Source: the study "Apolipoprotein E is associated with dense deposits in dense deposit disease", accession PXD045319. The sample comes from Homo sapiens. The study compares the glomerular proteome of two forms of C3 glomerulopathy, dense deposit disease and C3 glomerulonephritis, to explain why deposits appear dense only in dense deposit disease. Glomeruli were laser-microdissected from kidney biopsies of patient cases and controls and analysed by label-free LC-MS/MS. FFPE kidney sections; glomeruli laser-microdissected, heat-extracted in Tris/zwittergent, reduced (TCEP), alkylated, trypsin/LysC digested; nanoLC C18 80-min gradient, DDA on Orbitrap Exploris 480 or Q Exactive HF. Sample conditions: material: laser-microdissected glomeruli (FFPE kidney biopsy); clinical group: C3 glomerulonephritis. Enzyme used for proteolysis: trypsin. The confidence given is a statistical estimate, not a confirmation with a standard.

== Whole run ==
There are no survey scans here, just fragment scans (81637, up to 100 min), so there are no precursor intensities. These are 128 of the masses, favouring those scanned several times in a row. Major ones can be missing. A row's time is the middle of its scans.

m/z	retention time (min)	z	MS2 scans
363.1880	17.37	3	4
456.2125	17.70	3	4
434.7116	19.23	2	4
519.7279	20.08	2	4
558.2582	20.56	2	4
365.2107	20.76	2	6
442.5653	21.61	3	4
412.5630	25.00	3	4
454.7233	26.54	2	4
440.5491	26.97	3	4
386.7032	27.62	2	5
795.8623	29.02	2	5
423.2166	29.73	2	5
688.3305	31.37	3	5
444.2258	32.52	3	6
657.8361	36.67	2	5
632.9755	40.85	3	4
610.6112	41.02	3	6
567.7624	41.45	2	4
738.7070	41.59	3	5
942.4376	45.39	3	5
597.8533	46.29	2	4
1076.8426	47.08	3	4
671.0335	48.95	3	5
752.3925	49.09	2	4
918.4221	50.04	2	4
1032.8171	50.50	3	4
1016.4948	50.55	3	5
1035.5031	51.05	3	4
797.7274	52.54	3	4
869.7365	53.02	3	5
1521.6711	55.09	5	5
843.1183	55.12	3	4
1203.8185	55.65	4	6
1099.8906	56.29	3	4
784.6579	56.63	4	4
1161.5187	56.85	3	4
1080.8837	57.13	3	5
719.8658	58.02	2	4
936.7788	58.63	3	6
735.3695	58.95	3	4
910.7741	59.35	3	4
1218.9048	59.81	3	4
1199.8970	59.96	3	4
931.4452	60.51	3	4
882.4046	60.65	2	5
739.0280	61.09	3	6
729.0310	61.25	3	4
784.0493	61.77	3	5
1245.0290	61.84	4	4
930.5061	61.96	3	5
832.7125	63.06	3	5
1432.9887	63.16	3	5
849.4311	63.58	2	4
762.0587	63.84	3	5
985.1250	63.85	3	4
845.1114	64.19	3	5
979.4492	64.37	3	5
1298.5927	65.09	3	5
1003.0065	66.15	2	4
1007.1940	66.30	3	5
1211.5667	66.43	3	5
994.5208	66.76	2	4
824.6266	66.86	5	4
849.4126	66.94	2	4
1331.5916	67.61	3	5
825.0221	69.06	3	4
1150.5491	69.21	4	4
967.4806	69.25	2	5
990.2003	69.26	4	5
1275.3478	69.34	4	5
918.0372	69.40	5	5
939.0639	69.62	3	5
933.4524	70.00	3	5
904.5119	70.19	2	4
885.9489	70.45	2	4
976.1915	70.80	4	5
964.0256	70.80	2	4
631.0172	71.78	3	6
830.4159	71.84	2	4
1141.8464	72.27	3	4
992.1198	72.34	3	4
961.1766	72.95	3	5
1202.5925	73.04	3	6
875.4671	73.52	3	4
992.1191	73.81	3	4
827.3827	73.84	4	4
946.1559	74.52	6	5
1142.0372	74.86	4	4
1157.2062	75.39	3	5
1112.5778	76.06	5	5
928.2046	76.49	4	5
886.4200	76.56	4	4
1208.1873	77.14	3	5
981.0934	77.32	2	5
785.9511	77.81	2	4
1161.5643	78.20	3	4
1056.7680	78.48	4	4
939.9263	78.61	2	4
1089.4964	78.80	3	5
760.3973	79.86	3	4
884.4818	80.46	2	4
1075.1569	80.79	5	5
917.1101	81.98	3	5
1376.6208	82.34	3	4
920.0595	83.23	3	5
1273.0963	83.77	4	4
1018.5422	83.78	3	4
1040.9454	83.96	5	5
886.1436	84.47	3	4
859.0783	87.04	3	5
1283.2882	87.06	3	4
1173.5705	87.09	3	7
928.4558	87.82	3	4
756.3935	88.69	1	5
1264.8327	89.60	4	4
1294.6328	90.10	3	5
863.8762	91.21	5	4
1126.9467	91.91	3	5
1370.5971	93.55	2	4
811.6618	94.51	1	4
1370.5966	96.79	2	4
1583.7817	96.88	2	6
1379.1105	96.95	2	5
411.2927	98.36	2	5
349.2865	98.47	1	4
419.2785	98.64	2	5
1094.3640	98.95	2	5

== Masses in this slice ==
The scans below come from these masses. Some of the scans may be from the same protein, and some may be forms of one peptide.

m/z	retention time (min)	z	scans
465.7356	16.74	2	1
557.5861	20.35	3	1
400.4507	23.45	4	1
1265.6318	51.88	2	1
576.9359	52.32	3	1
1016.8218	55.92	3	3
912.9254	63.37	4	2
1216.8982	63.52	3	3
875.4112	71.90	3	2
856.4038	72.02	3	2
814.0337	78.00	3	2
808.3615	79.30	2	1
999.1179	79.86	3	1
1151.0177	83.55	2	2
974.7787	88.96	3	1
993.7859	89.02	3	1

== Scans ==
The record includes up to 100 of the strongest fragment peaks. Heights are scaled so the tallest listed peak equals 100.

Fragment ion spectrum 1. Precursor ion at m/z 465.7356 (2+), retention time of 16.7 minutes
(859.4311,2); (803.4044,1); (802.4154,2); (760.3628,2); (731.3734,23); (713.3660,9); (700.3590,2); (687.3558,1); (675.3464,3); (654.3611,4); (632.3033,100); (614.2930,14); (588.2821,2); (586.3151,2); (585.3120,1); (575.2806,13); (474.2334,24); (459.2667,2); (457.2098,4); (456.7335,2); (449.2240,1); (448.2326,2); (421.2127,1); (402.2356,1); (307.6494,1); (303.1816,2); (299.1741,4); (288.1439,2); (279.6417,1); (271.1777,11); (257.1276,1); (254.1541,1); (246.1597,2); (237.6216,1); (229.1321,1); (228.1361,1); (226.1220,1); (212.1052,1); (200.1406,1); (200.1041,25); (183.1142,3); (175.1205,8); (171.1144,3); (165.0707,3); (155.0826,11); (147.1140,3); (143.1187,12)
Candidate: AGAVGTP(ox)GER
Chance of being right: 70%
Source protein: EMI domain-containing protein 1 (EMID1, Q96A84), if the peptide is right
Ion assignments: y6 at 632.3033 | b3 at 200.1041 | y4 at 474.2334 | y7 at 731.3734 | y6-H2O at 614.2930 | y5 at 575.2806 | int(AV-CO) at 143.1187 | a4 at 271.1777 | y7-H2O at 713.3660 | y1 at 175.1205 | y4-NH3 at 457.2098 | b4 at 299.1741 | int(AV) at 171.1144 | y9 at 859.4311 | prec-H2O^2 at 456.7335 | y5^2 at 288.1439 | y8 at 802.4154 | y9-H2O^2 at 421.2127 | int(GAV) at 228.1361 | y6-H2O^2 at 307.6494

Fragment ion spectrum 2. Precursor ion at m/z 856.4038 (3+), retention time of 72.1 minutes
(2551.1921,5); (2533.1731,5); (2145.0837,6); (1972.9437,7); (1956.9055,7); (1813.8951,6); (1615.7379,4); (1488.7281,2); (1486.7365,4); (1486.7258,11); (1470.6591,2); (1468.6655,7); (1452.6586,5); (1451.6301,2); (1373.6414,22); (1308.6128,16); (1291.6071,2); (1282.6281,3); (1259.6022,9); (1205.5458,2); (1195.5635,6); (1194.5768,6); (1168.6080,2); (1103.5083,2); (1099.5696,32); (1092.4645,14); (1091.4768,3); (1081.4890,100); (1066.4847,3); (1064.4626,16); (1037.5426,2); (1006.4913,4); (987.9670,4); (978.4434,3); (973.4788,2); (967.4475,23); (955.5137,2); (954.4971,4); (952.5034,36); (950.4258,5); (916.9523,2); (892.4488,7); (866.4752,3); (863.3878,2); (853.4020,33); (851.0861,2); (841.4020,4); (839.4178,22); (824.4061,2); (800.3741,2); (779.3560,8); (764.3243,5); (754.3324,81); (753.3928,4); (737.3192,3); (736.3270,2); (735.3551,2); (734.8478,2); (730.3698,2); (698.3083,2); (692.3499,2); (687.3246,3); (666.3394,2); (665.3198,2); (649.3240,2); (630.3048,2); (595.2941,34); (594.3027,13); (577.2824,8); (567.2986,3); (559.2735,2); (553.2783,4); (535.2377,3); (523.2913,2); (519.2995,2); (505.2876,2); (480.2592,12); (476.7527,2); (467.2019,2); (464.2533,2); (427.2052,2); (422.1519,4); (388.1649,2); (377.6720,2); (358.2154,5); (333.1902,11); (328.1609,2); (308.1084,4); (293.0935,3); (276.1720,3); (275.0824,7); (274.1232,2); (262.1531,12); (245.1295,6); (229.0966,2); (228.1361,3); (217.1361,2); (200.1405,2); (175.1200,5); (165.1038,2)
Candidate: KFSTMPFLFC(cam)NINNVC(cam)NFASR
Chance of being right: 99%
Source protein: Collagen alpha-1(IV) chain (COL4A1, P02462)
Ion assignments: y9 at 1081.4890 | y6 at 754.3324 | b8 at 952.5034 | b5 at 595.2941 | y7 at 853.4020 | b9 at 1099.5696 | y8 at 967.4475 | b11 at 1373.6414 | b7 at 839.4178 | y11 at 1308.6128 | y9-NH3 at 1064.4626 | y5 at 594.3027 | y2 at 262.1531 | y4 at 480.2592 | y3 at 333.1902 | b12 at 1486.7258 | b10 at 1259.6022 | b5-H2O at 577.2824 | int(PFLFC(cam)N) at 779.3560 | y16 at 1972.9437 | int(C(cam)N) at 275.0824 | b16-NH3 at 1956.9055 | b15 at 1813.8951 | y10 at 1194.5768 | int(PF) at 245.1295 | int(PFL) at 358.2154 | y1 at 175.1200 | y8-NH3 at 950.4258 | int(FC(cam)N) at 422.1519 | int(FC(cam)) at 308.1084 | a5 at 567.2986 | b11^2 at 687.3246 | b2 at 276.1720 | int(LFC(cam)N) at 535.2377 | int(NI) at 228.1361 | int(NN) at 229.0966 | b4 at 464.2533 | int(NI-CO) at 200.1405 | b8^2 at 476.7527 | int(PF-CO) at 217.1361 | int(C(cam)NI) at 388.1649 | b12-NH3^2 at 735.3551 | int(PFLFC(cam)) at 665.3198 | y6^2 at 377.6720 | int(PFLF) at 505.2876 | y7^2 at 427.2052 | y6-H2O at 736.3270 | b6 at 692.3499 | y12-NH3 at 1451.6301 | int(NNV) at 328.1609 | b10^2 at 630.3048 | int(FSTM) at 467.2019

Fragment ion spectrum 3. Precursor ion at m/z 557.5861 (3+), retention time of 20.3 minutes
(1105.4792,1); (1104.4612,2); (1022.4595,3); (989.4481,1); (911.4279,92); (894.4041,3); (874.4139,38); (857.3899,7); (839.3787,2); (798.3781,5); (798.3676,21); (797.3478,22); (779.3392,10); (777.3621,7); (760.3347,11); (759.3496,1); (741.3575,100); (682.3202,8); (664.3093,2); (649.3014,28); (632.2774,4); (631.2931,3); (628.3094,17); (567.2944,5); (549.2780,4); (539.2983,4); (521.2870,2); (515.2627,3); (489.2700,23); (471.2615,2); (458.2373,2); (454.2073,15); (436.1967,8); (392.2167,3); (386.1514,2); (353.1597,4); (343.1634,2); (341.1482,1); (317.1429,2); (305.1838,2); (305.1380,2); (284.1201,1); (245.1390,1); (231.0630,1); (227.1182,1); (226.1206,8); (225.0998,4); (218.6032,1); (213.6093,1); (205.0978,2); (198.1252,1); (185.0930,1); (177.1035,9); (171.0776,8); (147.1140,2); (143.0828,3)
Candidate: HSQTIDDPQC(cam)PSGTK
Chance of being right: 99%
Source protein: Collagen alpha-1(IV) chain (COL4A1, P02462)
Ion assignments: y8 at 874.4139 | y6 at 649.3014 | y5 at 489.2700 | b7 at 797.3478 | b4 at 454.2073 | y7-NH3 at 760.3347 | b7-H2O at 779.3392 | b6 at 682.3202 | int(PQ) at 226.1206 | b4-H2O at 436.1967 | y8-NH3 at 857.3899 | y7 at 777.3621 | b5 at 567.2944 | y6-NH3 at 632.2774 | b2 at 225.0998 | b5-H2O at 549.2780 | a5 at 539.2983 | b3 at 353.1597 | y4 at 392.2167 | b9 at 1022.4595 | y6-H2O at 631.2931 | b8 at 894.4041 | y3 at 305.1838 | y5-H2O at 471.2615 | int(PQC(cam)) at 386.1514 | b6-H2O at 664.3093 | y1 at 147.1140 | y10 at 1104.4612 | int(PSGT) at 343.1634 | int(DD) at 231.0630 | int(PS) at 185.0930 | int(PQ-CO) at 198.1252 | y5^2 at 245.1390 | y7-H2O at 759.3496 | int(DPQ) at 341.1482 | b4-H2O^2 at 218.6032 | y9 at 989.4481

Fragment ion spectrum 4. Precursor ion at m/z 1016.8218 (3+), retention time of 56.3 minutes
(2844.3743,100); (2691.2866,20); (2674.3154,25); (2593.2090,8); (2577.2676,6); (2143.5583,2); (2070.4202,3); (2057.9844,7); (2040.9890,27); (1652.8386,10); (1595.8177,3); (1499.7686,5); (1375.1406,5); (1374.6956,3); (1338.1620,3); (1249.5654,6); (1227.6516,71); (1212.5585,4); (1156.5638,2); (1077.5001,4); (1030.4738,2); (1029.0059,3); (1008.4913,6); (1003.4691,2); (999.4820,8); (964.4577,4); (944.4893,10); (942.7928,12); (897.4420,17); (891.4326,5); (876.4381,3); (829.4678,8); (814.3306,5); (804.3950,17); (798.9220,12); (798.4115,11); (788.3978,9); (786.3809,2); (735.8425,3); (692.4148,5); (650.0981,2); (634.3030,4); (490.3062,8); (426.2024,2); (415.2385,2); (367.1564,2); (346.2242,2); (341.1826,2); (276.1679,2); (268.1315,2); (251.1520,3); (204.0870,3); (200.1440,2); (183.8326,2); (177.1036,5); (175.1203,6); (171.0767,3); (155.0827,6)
Candidate: GFP(ox)GPPGPDGLP(ox)GSMGPP(ox)GTPSVDHGFLVTR
Chance of being right: 25%
Runners-up: GFPGPP(ox)GPDGLP(ox)GSMGPP(ox)GTPSVDHGFLVTR [10%]
Positional isomers that this scan does not fully resolve.
Source protein: Collagen alpha-1(IV) chain (COL4A1, P02462), if the peptide is right
Ion assignments, taking the likeliest candidate: y29 at 2844.3743 | y11 at 1227.6516 | y20 at 2040.9890 | y27 at 2674.3154 | y15^2 at 798.4115 | y16 at 1652.8386 | y8 at 944.4893 | y7 at 829.4678 | b11 at 1008.4913 | int(GP) at 155.0827 | y26 at 2577.2676 | y1 at 175.1203 | y6 at 692.4148 | a2 at 177.1036 | y19^2 at 964.4577 | int(P(ox)G) at 171.0767 | y15 at 1595.8177 | y2 at 276.1679 | int(P(ox)GP) at 268.1315 | y7^2 at 415.2385 | int(GLP(ox)G) at 341.1826

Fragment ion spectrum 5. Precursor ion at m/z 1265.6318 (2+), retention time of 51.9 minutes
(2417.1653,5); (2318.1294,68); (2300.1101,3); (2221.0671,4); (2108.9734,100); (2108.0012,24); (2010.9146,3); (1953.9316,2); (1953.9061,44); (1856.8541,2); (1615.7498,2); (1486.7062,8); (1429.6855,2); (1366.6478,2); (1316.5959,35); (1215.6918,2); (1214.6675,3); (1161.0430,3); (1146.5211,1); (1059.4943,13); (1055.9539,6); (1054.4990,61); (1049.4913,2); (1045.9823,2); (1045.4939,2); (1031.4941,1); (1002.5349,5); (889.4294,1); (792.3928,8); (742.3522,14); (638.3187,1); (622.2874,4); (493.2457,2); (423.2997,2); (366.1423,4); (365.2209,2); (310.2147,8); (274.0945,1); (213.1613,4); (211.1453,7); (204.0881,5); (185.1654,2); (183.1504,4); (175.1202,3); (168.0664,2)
Candidate: IVPLPGPP(ox)GAEGLP(ox)GSP(ox)GFP(ox)GPQGDR
Chance of being right: 65%
Source protein: Collagen alpha-1(IV) chain (COL4A1, P02462), if the peptide is right
Ion assignments: y24 at 2318.1294 | y22^2 at 1054.4990 | y20 at 1953.9061 | y13 at 1316.5959 | y22 at 2108.0012 | y7 at 742.3522 | y10 at 1059.4943 | b3 at 310.2147 | y15 at 1486.7062 | int(PL) at 211.1453 | y25 at 2417.1653 | int(PL-CO) at 183.1504 | b2 at 213.1613 | y23 at 2221.0671 | y21 at 2010.9146 | y1 at 175.1202 | y24-H2O at 2300.1101 | y22-H2O^2 at 1045.4939 | int(PLPG) at 365.2209 | y19 at 1856.8541 | y22-NH3^2 at 1045.9823 | b4 at 423.2997 | a2 at 185.1654 | y16 at 1615.7498 | int(PGPP(ox)GA) at 493.2457 | y14 at 1429.6855 | y8 at 889.4294 | y11 at 1146.5211

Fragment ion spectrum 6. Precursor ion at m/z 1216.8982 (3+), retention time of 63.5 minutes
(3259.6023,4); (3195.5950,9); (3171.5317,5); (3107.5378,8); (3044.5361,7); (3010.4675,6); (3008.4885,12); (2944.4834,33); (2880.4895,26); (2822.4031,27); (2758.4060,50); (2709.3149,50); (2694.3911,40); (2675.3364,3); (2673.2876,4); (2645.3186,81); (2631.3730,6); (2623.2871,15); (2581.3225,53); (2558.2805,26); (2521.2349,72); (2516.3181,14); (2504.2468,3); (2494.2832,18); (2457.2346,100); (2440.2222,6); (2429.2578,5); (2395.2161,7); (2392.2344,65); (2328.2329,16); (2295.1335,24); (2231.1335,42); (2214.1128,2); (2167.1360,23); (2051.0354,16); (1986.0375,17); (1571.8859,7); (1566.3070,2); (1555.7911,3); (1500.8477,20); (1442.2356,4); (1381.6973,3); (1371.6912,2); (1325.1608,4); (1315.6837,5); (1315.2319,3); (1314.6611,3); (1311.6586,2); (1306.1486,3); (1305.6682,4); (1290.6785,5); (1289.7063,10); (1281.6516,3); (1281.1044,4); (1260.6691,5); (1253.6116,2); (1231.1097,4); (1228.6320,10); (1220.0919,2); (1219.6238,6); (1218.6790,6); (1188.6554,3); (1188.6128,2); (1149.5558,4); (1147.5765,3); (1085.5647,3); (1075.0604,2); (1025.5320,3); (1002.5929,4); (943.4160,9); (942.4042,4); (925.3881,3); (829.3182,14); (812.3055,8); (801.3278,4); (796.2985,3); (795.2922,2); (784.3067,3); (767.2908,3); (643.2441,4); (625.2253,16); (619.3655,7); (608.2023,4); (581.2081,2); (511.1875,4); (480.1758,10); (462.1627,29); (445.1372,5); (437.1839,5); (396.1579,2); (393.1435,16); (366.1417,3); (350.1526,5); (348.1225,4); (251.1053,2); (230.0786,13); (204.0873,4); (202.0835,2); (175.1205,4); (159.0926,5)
Candidate: none found

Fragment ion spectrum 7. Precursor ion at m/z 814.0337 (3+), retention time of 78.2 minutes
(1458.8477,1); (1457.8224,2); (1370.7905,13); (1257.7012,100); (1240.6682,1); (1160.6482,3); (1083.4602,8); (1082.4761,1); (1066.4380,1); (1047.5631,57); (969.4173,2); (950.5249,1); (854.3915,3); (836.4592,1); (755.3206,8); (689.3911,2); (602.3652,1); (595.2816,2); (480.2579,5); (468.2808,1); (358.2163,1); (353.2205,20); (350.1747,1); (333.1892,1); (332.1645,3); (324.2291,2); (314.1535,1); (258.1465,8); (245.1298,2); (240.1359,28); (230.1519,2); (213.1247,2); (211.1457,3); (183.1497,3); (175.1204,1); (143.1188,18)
Relative to scan 2, the neutral mass is about 127.11 Da lighter. Shared peaks include that scan's y1, y3 and y4.
Candidate: FSTMPFLFC(cam)NINNVC(cam)N(deam)FASR
Chance of being right: 75%
Runners-up: FTTMPFLFC(cam)NVNDVC(cam)NFASR [15%]
Different peptides fit this precursor.
Source protein: Collagen alpha-1(IV) chain (COL4A1, P02462), if the peptide is right
Ion assignments, taking the likeliest candidate: y6 at 755.3206 | y4 at 480.2579 | y7 at 854.3915 | y5 at 595.2816 | y2-NH3 at 245.1298 | y9 at 1082.4761 | y3 at 333.1892 | y1 at 175.1204

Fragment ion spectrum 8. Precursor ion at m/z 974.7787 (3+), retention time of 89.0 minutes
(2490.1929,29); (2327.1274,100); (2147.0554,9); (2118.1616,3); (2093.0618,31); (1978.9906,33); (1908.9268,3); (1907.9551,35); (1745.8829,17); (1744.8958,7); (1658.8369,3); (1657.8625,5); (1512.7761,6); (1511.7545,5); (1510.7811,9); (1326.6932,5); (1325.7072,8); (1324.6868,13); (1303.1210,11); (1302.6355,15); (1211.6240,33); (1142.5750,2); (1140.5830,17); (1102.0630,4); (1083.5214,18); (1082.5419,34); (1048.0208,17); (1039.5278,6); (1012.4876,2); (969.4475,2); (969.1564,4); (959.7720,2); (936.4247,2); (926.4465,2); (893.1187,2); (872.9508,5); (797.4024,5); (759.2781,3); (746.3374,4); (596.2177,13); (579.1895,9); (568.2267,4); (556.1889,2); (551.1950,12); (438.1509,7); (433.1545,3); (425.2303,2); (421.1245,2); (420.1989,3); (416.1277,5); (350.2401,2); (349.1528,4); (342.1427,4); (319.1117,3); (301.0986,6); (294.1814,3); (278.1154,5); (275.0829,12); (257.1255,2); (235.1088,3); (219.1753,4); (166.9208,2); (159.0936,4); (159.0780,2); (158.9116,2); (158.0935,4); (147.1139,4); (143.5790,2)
Candidate: GTC(cam)NYYANAYSFWLATIERSEMFK
Chance of being right: 99%
Source protein: Collagen alpha-1(IV) chain (COL4A1, P02462)
Ion assignments: y19 at 2327.1274 | y15 at 1907.9551 | y18^2 at 1082.5419 | y10 at 1211.6240 | y16 at 1978.9906 | y17 at 2093.0618 | y20 at 2490.1929 | y9 at 1140.5830 | y21^2 at 1302.6355 | b5 at 596.2177 | y11 at 1324.6868 | int(C(cam)N) at 275.0829 | y18-NH3 at 2147.0554 | b5-NH3 at 579.1895 | y12 at 1510.7811 | int(C(cam)NY) at 438.1509 | y14 at 1744.8958 | b3-H2O at 301.0986 | y8 at 1039.5278 | y14^2 at 872.9508 | y6 at 797.4024 | int(NY) at 278.1154 | y13 at 1657.8625 | b4-NH3 at 416.1277 | y1 at 147.1139 | int(YAN) at 349.1528 | imm(W) at 159.0936 | a5 at 568.2267 | y2 at 294.1814 | int(YA) at 235.1088 | b4 at 433.1545 | b3 at 319.1117 | b6 at 759.2781 | int(ANA) at 257.1255 | y3 at 425.2303 | y7 at 926.4465 | b2 at 159.0780

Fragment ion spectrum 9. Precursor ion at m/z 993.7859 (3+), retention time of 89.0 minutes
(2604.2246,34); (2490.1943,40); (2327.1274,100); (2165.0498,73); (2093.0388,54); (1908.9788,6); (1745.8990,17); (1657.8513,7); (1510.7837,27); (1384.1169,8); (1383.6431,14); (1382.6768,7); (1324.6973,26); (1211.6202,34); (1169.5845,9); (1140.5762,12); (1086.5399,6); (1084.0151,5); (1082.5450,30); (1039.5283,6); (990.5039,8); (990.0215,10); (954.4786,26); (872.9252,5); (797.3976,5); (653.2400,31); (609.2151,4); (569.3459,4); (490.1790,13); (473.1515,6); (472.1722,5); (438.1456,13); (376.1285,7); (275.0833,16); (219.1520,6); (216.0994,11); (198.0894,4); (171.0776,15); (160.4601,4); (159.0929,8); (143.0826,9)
Against scan 8, the neutral mass is about 57.02 Da heavier. Recurring here: that scan's y10, y11, y12, y13, y17, y18^2, y19 and y20. Moved by the same mass: that scan's b2 to 216.0994, b3 to 376.1285, b4 to 490.1790, b5 to 653.2400.
Candidate: (cam)-GTC(cam)NYYANAYSFWLATIERSEMFK
Chance of being right: 70%
Source protein: Collagen alpha-1(IV) chain (COL4A1, P02462), if the peptide is right
Ion assignments: y19 at 2327.1274 | y17 at 2093.0388 | y20 at 2490.1943 | y10 at 1211.6202 | y21 at 2604.2246 | b5 at 653.2400 | y18^2 at 1082.5450 | y12 at 1510.7837 | y11 at 1324.6973 | y15^2 at 954.4786 | int(C(cam)N) at 275.0833 | int(C(cam)NY) at 438.1456 | b4 at 490.1790 | y9 at 1140.5762 | b2 at 216.0994 | imm(W) at 159.0929 | b3 at 376.1285 | y13 at 1657.8513 | b4-NH3 at 473.1515 | y8 at 1039.5283 | y6 at 797.3976 | b4-H2O at 472.1722 | b2-H2O at 198.0894

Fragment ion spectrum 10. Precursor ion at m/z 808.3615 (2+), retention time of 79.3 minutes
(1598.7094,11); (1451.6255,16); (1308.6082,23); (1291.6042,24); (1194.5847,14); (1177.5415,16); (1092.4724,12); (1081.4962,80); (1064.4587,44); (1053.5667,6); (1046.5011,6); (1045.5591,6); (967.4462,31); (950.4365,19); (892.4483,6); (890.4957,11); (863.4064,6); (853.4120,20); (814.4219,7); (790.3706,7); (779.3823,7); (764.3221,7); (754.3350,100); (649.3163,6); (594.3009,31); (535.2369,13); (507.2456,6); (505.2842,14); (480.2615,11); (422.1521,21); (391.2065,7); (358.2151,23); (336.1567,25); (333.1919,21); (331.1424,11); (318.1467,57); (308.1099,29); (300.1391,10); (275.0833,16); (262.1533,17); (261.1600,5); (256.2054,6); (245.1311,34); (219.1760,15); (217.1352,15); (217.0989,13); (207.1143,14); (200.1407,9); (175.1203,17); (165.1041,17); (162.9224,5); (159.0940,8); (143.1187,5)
Compared with scan 2, the neutral mass is about 951.48 Da lighter. Shared peaks include that scan's y4, y5, y6, y7, y8, y9, y10 and y11. Moved by the same mass: scan 2's b11 to 422.1521 (b3 here), b12 to 535.2369 (b4 here).
Candidate: FC(cam)NINNVC(cam)NFASR
Chance of being right: 99%
Source protein: Collagen alpha-1(IV) chain (COL4A1, P02462) (or a close relative)
Ion assignments: y6 at 754.3350 | y9 at 1081.4962 | y9-NH3 at 1064.4587 | y2-NH3 at 245.1311 | y8 at 967.4462 | y5 at 594.3009 | b2 at 308.1099 | y11-NH3 at 1291.6042 | y11 at 1308.6082 | b3 at 422.1521 | y3 at 333.1919 | y7 at 853.4120 | y8-NH3 at 950.4365 | y2 at 262.1533 | y1 at 175.1203 | int(C(cam)N) at 275.0833 | y10-NH3 at 1177.5415 | y12-NH3 at 1451.6255 | y10 at 1194.5847 | b4 at 535.2369 | y4 at 480.2615 | a4 at 507.2456

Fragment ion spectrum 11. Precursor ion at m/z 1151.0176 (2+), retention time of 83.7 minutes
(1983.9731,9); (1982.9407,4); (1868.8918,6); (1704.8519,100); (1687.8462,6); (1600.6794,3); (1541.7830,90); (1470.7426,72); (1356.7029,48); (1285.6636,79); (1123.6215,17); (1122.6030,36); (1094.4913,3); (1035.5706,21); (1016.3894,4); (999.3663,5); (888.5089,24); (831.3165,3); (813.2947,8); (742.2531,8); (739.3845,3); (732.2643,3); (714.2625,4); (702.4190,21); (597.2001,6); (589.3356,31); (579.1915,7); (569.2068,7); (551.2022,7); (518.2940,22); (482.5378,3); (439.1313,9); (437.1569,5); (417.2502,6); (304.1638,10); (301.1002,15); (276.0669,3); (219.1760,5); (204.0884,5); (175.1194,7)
Candidate: GTC(cam)N(deam)YYANAYSFWLATIER
Chance of being right: 80%
Source protein: Collagen alpha-1(IV) chain (COL4A1, P02462), if the peptide is right
Ion assignments: y14 at 1704.8519 | y13 at 1541.7830 | y10 at 1285.6636 | y12 at 1470.7426 | y11 at 1356.7029 | y9 at 1122.6030 | y5 at 589.3356 | y7 at 888.5089 | y4 at 518.2940 | y8 at 1035.5706 | y6 at 702.4190 | b3-H2O at 301.1002 | y2 at 304.1638 | int(C(cam)N(deam)Y) at 439.1313 | b6-H2O at 742.2531 | b7-H2O at 813.2947 | y1 at 175.1194 | a5 at 569.2068 | b5-H2O at 579.1915 | y3 at 417.2502 | b5 at 597.2001 | b9-NH3 at 999.3663 | y16 at 1982.9407 | b9 at 1016.3894 | int(C(cam)N(deam)) at 276.0669

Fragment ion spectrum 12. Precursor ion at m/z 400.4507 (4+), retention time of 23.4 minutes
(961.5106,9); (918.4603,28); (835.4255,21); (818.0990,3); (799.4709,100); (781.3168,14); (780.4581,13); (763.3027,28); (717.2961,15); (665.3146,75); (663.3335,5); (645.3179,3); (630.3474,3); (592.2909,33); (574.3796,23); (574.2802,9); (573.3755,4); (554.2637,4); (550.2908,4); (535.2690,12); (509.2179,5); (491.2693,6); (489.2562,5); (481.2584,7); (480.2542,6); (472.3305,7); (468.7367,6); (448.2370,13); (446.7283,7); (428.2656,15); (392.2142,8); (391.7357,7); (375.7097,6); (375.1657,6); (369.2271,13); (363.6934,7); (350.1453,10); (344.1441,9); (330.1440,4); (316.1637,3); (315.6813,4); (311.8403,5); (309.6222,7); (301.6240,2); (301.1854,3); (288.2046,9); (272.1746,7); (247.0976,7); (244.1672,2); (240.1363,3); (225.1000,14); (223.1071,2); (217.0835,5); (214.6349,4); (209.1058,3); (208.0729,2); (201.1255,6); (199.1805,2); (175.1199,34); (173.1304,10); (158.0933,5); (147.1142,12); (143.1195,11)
Candidate: RAHGQDLGTAGSC(cam)LR
Chance of being right: 99%
Source protein: Collagen alpha-1(IV) chain (COL4A1, P02462) (or a close relative)
Ion assignments: b6 at 665.3146 | y1 at 175.1199 | y5 at 592.2909 | b9-H2O at 918.4603 | b8 at 835.4255 | y3 at 448.2370 | y4 at 535.2690 | y5-H2O at 574.2802 | y2 at 288.2046 | b9^2 at 468.7367 | y6 at 663.3335 | y1-NH3 at 158.0933 | b5 at 550.2908 | y6-H2O at 645.3179

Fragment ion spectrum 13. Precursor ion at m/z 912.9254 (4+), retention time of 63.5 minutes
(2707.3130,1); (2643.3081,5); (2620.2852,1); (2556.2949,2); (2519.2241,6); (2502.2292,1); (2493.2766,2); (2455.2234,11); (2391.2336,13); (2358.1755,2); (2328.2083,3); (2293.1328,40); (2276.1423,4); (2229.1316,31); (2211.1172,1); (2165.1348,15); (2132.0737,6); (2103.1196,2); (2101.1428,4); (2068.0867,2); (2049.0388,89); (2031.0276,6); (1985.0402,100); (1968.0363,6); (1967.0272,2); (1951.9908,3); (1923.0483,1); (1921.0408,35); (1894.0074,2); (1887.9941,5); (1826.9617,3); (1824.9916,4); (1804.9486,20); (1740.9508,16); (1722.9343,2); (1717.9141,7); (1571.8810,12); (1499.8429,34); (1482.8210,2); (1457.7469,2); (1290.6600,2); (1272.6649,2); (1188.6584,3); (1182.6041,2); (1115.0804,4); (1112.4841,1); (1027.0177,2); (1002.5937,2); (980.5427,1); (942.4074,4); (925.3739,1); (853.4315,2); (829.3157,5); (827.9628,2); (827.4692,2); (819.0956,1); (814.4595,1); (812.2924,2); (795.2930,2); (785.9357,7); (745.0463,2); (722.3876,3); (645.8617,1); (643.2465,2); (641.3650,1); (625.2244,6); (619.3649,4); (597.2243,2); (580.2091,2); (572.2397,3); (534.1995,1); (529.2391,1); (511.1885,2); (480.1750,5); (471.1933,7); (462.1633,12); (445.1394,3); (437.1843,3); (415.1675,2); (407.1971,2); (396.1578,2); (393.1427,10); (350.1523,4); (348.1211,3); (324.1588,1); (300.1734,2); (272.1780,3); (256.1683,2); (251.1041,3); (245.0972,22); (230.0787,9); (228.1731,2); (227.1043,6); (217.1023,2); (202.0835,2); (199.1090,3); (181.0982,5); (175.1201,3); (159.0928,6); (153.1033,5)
Candidate: NDYSYWLSTPEPM(ox)PMSM(diox)APITGENIRPFISR
Chance of being right: 35%
Runners-up: NDYSYWLSTPEP(ox)MPM(diox)SMAPITGENIRPFISR [25%]; NDYSYWLSTPEPM(ox)PM(diox)SMAPITGENIRPFISR [10%]; NDYSYWLSTPEPMPM(diox)SM(ox)APITGENIRPFISR [5%]
Positional isomers that this scan does not fully resolve.
Source protein: Collagen alpha-1(IV) chain (COL4A1, P02462), if the peptide is right
Ion assignments, taking the likeliest candidate: y18 at 2049.0388 | y20 at 2293.1328 | y13 at 1499.8429 | y20-CH4SO at 2229.1316 | b4-H2O at 462.1633 | y22-CH4SO at 2455.2234 | b3 at 393.1427 | b2 at 230.0787 | int(PEPM(ox)) at 471.1933 | y14^2 at 785.9357 | imm(W) at 159.0928 | y19-CH4SO at 2132.0737 | y22 at 2519.2241 | y18-H2O at 2031.0276 | b5-H2O at 625.2244 | b6 at 829.3157 | y24-CH4SO at 2643.3081 | b4 at 480.1750 | b7 at 942.4074 | y5 at 619.3649 | int(SYW) at 437.1843 | y17 at 1951.9908 | y1 at 175.1201 | y10 at 1188.6584 | b5 at 643.2465 | a2 at 202.0835 | y21-CH4SO at 2358.1755 | y8 at 1002.5937 | y13-NH3 at 1482.8210 | b6-NH3 at 812.2924 | y23 at 2620.2852 | int(PEP) at 324.1588 | y24 at 2707.3130 | b9-H2O at 1112.4841 | b7-NH3 at 925.3739

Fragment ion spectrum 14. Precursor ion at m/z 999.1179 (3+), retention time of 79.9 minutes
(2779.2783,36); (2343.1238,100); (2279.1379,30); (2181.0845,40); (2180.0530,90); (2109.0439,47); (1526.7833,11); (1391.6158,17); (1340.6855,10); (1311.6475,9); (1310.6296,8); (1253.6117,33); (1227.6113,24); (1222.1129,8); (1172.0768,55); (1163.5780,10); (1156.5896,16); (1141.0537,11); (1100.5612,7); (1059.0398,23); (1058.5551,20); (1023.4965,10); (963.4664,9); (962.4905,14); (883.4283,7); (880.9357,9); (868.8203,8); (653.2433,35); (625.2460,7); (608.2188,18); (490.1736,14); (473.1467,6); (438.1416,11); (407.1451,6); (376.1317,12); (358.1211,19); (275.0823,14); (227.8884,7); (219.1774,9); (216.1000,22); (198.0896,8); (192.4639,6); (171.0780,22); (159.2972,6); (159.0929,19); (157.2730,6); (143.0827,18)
Candidate: (cam)-GTC(cam)NYYANAYSFWLATIERSEM(ox)FK
Chance of being right: 40%
Source protein: Collagen alpha-1(IV) chain (COL4A1, P02462), if the peptide is right
Ion assignments: y19 at 2343.1238 | y18 at 2180.0530 | y19^2 at 1172.0768 | y17 at 2109.0439 | b5 at 653.2433 | y20^2 at 1253.6117 | y19-CH4SO at 2279.1379 | y10 at 1227.6113 | b2 at 216.1000 | b3-H2O at 358.1211 | imm(W) at 159.0929 | y9 at 1156.5896 | b4 at 490.1736 | int(C(cam)N) at 275.0823 | y15^2 at 962.4905 | b3 at 376.1317 | y12 at 1526.7833 | y11 at 1340.6855 | y19-NH3^2 at 1163.5780 | y14^2 at 880.9357 | y21^2 at 1310.6296 | b2-H2O at 198.0896 | a5 at 625.2460 | b4-NH3 at 473.1467

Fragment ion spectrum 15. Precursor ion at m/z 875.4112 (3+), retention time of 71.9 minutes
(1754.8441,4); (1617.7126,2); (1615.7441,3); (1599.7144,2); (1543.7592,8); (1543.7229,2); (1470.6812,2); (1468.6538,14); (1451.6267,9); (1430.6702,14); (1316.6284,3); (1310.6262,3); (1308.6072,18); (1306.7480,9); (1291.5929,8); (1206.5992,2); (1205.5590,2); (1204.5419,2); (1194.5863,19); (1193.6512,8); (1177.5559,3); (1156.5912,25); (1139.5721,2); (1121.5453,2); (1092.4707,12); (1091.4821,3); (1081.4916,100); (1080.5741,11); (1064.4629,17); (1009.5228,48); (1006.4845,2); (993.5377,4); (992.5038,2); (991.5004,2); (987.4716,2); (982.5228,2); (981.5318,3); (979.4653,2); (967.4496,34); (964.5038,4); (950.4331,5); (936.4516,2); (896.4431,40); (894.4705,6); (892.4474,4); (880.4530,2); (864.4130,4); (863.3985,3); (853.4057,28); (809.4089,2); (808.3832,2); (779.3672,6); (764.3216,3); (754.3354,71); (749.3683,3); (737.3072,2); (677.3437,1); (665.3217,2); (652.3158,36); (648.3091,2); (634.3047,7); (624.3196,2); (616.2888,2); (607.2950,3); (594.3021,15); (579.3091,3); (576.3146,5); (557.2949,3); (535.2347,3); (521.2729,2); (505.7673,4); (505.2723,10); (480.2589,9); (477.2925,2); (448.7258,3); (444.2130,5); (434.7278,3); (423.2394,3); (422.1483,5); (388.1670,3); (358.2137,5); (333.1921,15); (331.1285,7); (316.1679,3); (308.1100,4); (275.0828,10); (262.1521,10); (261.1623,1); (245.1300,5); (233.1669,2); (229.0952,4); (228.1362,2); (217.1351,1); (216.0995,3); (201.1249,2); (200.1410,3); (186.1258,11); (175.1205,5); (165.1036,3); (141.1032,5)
Compared with scan 2, the neutral mass is about 57.02 Da heavier. Shared peaks include that scan's y4, y5, y6, y7, y8, y9, y10 and y11. Moved by the same mass: that scan's b2 to 333.1921, b4 to 521.2729, b5 to 652.3158, b6 to 749.3683, b7 to 896.4431.
Candidate: (cam)-KFSTMPFLFC(cam)NINNVC(cam)NFASR
Chance of being right: 60%
Runners-up: K(cam)FSTMPFLFC(cam)NINNVC(cam)NFASR [25%]
Positional isomers that this scan does not fully resolve.
Source protein: Collagen alpha-1(IV) chain (COL4A1, P02462)
Ion assignments, taking the likeliest candidate: y9 at 1081.4916 | y6 at 754.3354 | b8 at 1009.5228 | b7 at 896.4431 | b5 at 652.3158 | y8 at 967.4496 | y7 at 853.4057 | b9 at 1156.5912 | y10 at 1194.5863 | y11 at 1308.6072 | y9-NH3 at 1064.4629 | b2 at 333.1921 | y5 at 594.3021 | y12 at 1468.6538 | b11 at 1430.6702 | b1 at 186.1258 | int(C(cam)N) at 275.0828 | b8^2 at 505.2723 | y2 at 262.1521 | y4 at 480.2589 | y12-NH3 at 1451.6267 | b12 at 1543.7592 | y11-NH3 at 1291.5929 | b5-H2O at 634.3047 | y1 at 175.1205 | y2-NH3 at 245.1300 | y8-NH3 at 950.4331 | int(PFL) at 358.2137 | b14-NH3 at 1754.8441 | int(FC(cam)) at 308.1100 | int(NN) at 229.0952 | y10-NH3 at 1177.5559 | int(C(cam)NI) at 388.1670 | b6 at 749.3683 | b7^2 at 448.7258 | y13 at 1615.7441 | b2-NH3 at 316.1679 | int(LFC(cam)N) at 535.2347 | b10 at 1316.6284 | a8 at 981.5318 | int(NI-CO) at 200.1410 | b9-NH3 at 1139.5721 | y6-NH3 at 737.3072 | b4 at 521.2729 | int(NI) at 228.1362 | a5 at 624.3196 | b8-NH3 at 992.5038 | b8-H2O at 991.5004 | int(FL-CO) at 233.1669 | int(FL) at 261.1623

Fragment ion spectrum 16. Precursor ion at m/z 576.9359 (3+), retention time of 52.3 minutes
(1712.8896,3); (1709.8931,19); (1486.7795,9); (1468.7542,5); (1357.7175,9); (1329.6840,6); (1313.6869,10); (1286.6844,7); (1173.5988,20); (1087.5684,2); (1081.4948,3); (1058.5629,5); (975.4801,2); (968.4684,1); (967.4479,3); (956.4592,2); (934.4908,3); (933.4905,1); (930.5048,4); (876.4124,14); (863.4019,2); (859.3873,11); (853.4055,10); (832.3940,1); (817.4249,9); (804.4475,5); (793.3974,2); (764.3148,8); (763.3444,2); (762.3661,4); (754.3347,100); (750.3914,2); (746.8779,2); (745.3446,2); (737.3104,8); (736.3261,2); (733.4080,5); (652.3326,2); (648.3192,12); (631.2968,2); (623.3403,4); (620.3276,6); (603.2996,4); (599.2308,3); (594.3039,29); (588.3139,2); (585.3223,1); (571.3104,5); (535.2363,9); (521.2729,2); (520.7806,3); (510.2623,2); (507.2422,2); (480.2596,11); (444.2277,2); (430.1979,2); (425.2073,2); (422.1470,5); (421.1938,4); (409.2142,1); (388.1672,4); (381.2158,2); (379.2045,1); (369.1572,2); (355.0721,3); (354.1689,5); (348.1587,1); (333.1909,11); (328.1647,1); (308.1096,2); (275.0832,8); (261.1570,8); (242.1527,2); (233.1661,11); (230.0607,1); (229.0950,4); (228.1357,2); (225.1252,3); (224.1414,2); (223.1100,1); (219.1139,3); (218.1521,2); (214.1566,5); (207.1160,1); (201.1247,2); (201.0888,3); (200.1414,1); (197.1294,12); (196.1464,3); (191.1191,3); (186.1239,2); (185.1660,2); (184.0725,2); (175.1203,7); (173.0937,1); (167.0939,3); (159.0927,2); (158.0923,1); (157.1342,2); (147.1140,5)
Against scan 10, this peptide measures about 113.08 Da heavier. Shared peaks include that scan's y1, y3, y4, y5, y6, y7, y8 and y9. Shifted by that mass: scan 10's b2 to 421.1938 (b3 here), b3 to 535.2363 (b4 here), b4 to 648.3192 (b5 here).
Candidate: LFC(cam)NINNVC(cam)NFASR
Chance of being right: 99%
Source protein: Collagen alpha-1(IV) chain (COL4A1, P02462)
Ion assignments: y6 at 754.3347 | y5 at 594.3039 | b7 at 876.4124 | b5 at 648.3192 | y3 at 333.1909 | b7-NH3 at 859.3873 | a2 at 233.1661 | y4 at 480.2596 | y7 at 853.4055 | b4 at 535.2363 | int(C(cam)N) at 275.0832 | y6-NH3 at 737.3104 | y1 at 175.1203 | a5 at 620.3276 | b3 at 421.1938 | b6 at 762.3661 | int(NN) at 229.0950 | int(C(cam)NI) at 388.1672 | int(FA-CO) at 191.1191 | y9 at 1081.4948 | int(FA) at 219.1139 | y8 at 967.4479 | a4 at 507.2422 | b6-NH3 at 745.3446 | b5-NH3 at 631.2968 | int(NI) at 228.1357 | y6-H2O at 736.3261 | y6-NH3^2 at 369.1572 | int(FC(cam)) at 308.1096 | b8 at 975.4801 | int(NI-CO) at 200.1414 | int(NNV) at 328.1647 | y1-NH3 at 158.0923

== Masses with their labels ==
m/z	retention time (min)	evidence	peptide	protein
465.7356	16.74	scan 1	AGAVGTP(ox)GER (uncertain)	EMID1, if the peptide is right
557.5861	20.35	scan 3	HSQTIDDPQC(cam)PSGTK	COL4A1
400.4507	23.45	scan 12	RAHGQDLGTAGSC(cam)LR	COL4A1 (or a close relative)
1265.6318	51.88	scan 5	IVPLPGPP(ox)GAEGLP(ox)GSP(ox)GFP(ox)GPQGDR (uncertain)	COL4A1, if the peptide is right
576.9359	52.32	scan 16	LFC(cam)NINNVC(cam)NFASR	COL4A1
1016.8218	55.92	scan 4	GFP(ox)GPPGPDGLP(ox)GSMGPP(ox)GTPSVDHGFLVTR (only a guess)	COL4A1, if the peptide is right
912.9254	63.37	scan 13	NDYSYWLSTPEPM(ox)PMSM(diox)APITGENIRPFISR (only a guess)	COL4A1, if the peptide is right
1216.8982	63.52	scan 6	unknown	-
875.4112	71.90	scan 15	(cam)-KFSTMPFLFC(cam)NINNVC(cam)NFASR (site uncertain)	COL4A1
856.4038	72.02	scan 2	KFSTMPFLFC(cam)NINNVC(cam)NFASR	COL4A1
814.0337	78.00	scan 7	FSTMPFLFC(cam)NINNVC(cam)N(deam)FASR (uncertain)	COL4A1, if the peptide is right
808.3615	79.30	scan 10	FC(cam)NINNVC(cam)NFASR	COL4A1 (or a close relative)
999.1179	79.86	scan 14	(cam)-GTC(cam)NYYANAYSFWLATIERSEM(ox)FK (only a guess)	COL4A1, if the peptide is right
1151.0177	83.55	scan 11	GTC(cam)N(deam)YYANAYSFWLATIER (uncertain)	COL4A1, if the peptide is right
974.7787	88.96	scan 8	GTC(cam)NYYANAYSFWLATIERSEMFK	COL4A1
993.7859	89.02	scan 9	(cam)-GTC(cam)NYYANAYSFWLATIERSEMFK (uncertain)	COL4A1, if the peptide is right

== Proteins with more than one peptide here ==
- Scans 2, 3, 8, 10, 12, 15 and 16: 6 peptides of Collagen alpha-1(IV) chain (COL4A1, P02462). These scans cover residues 1451-1465, 1481-1516 and 1620-1643 of its 1669 residues. 2 of the peptides could also come from a close relative. Scans 4, 5, 7, 9, 11, 13 and 14 may belong here too.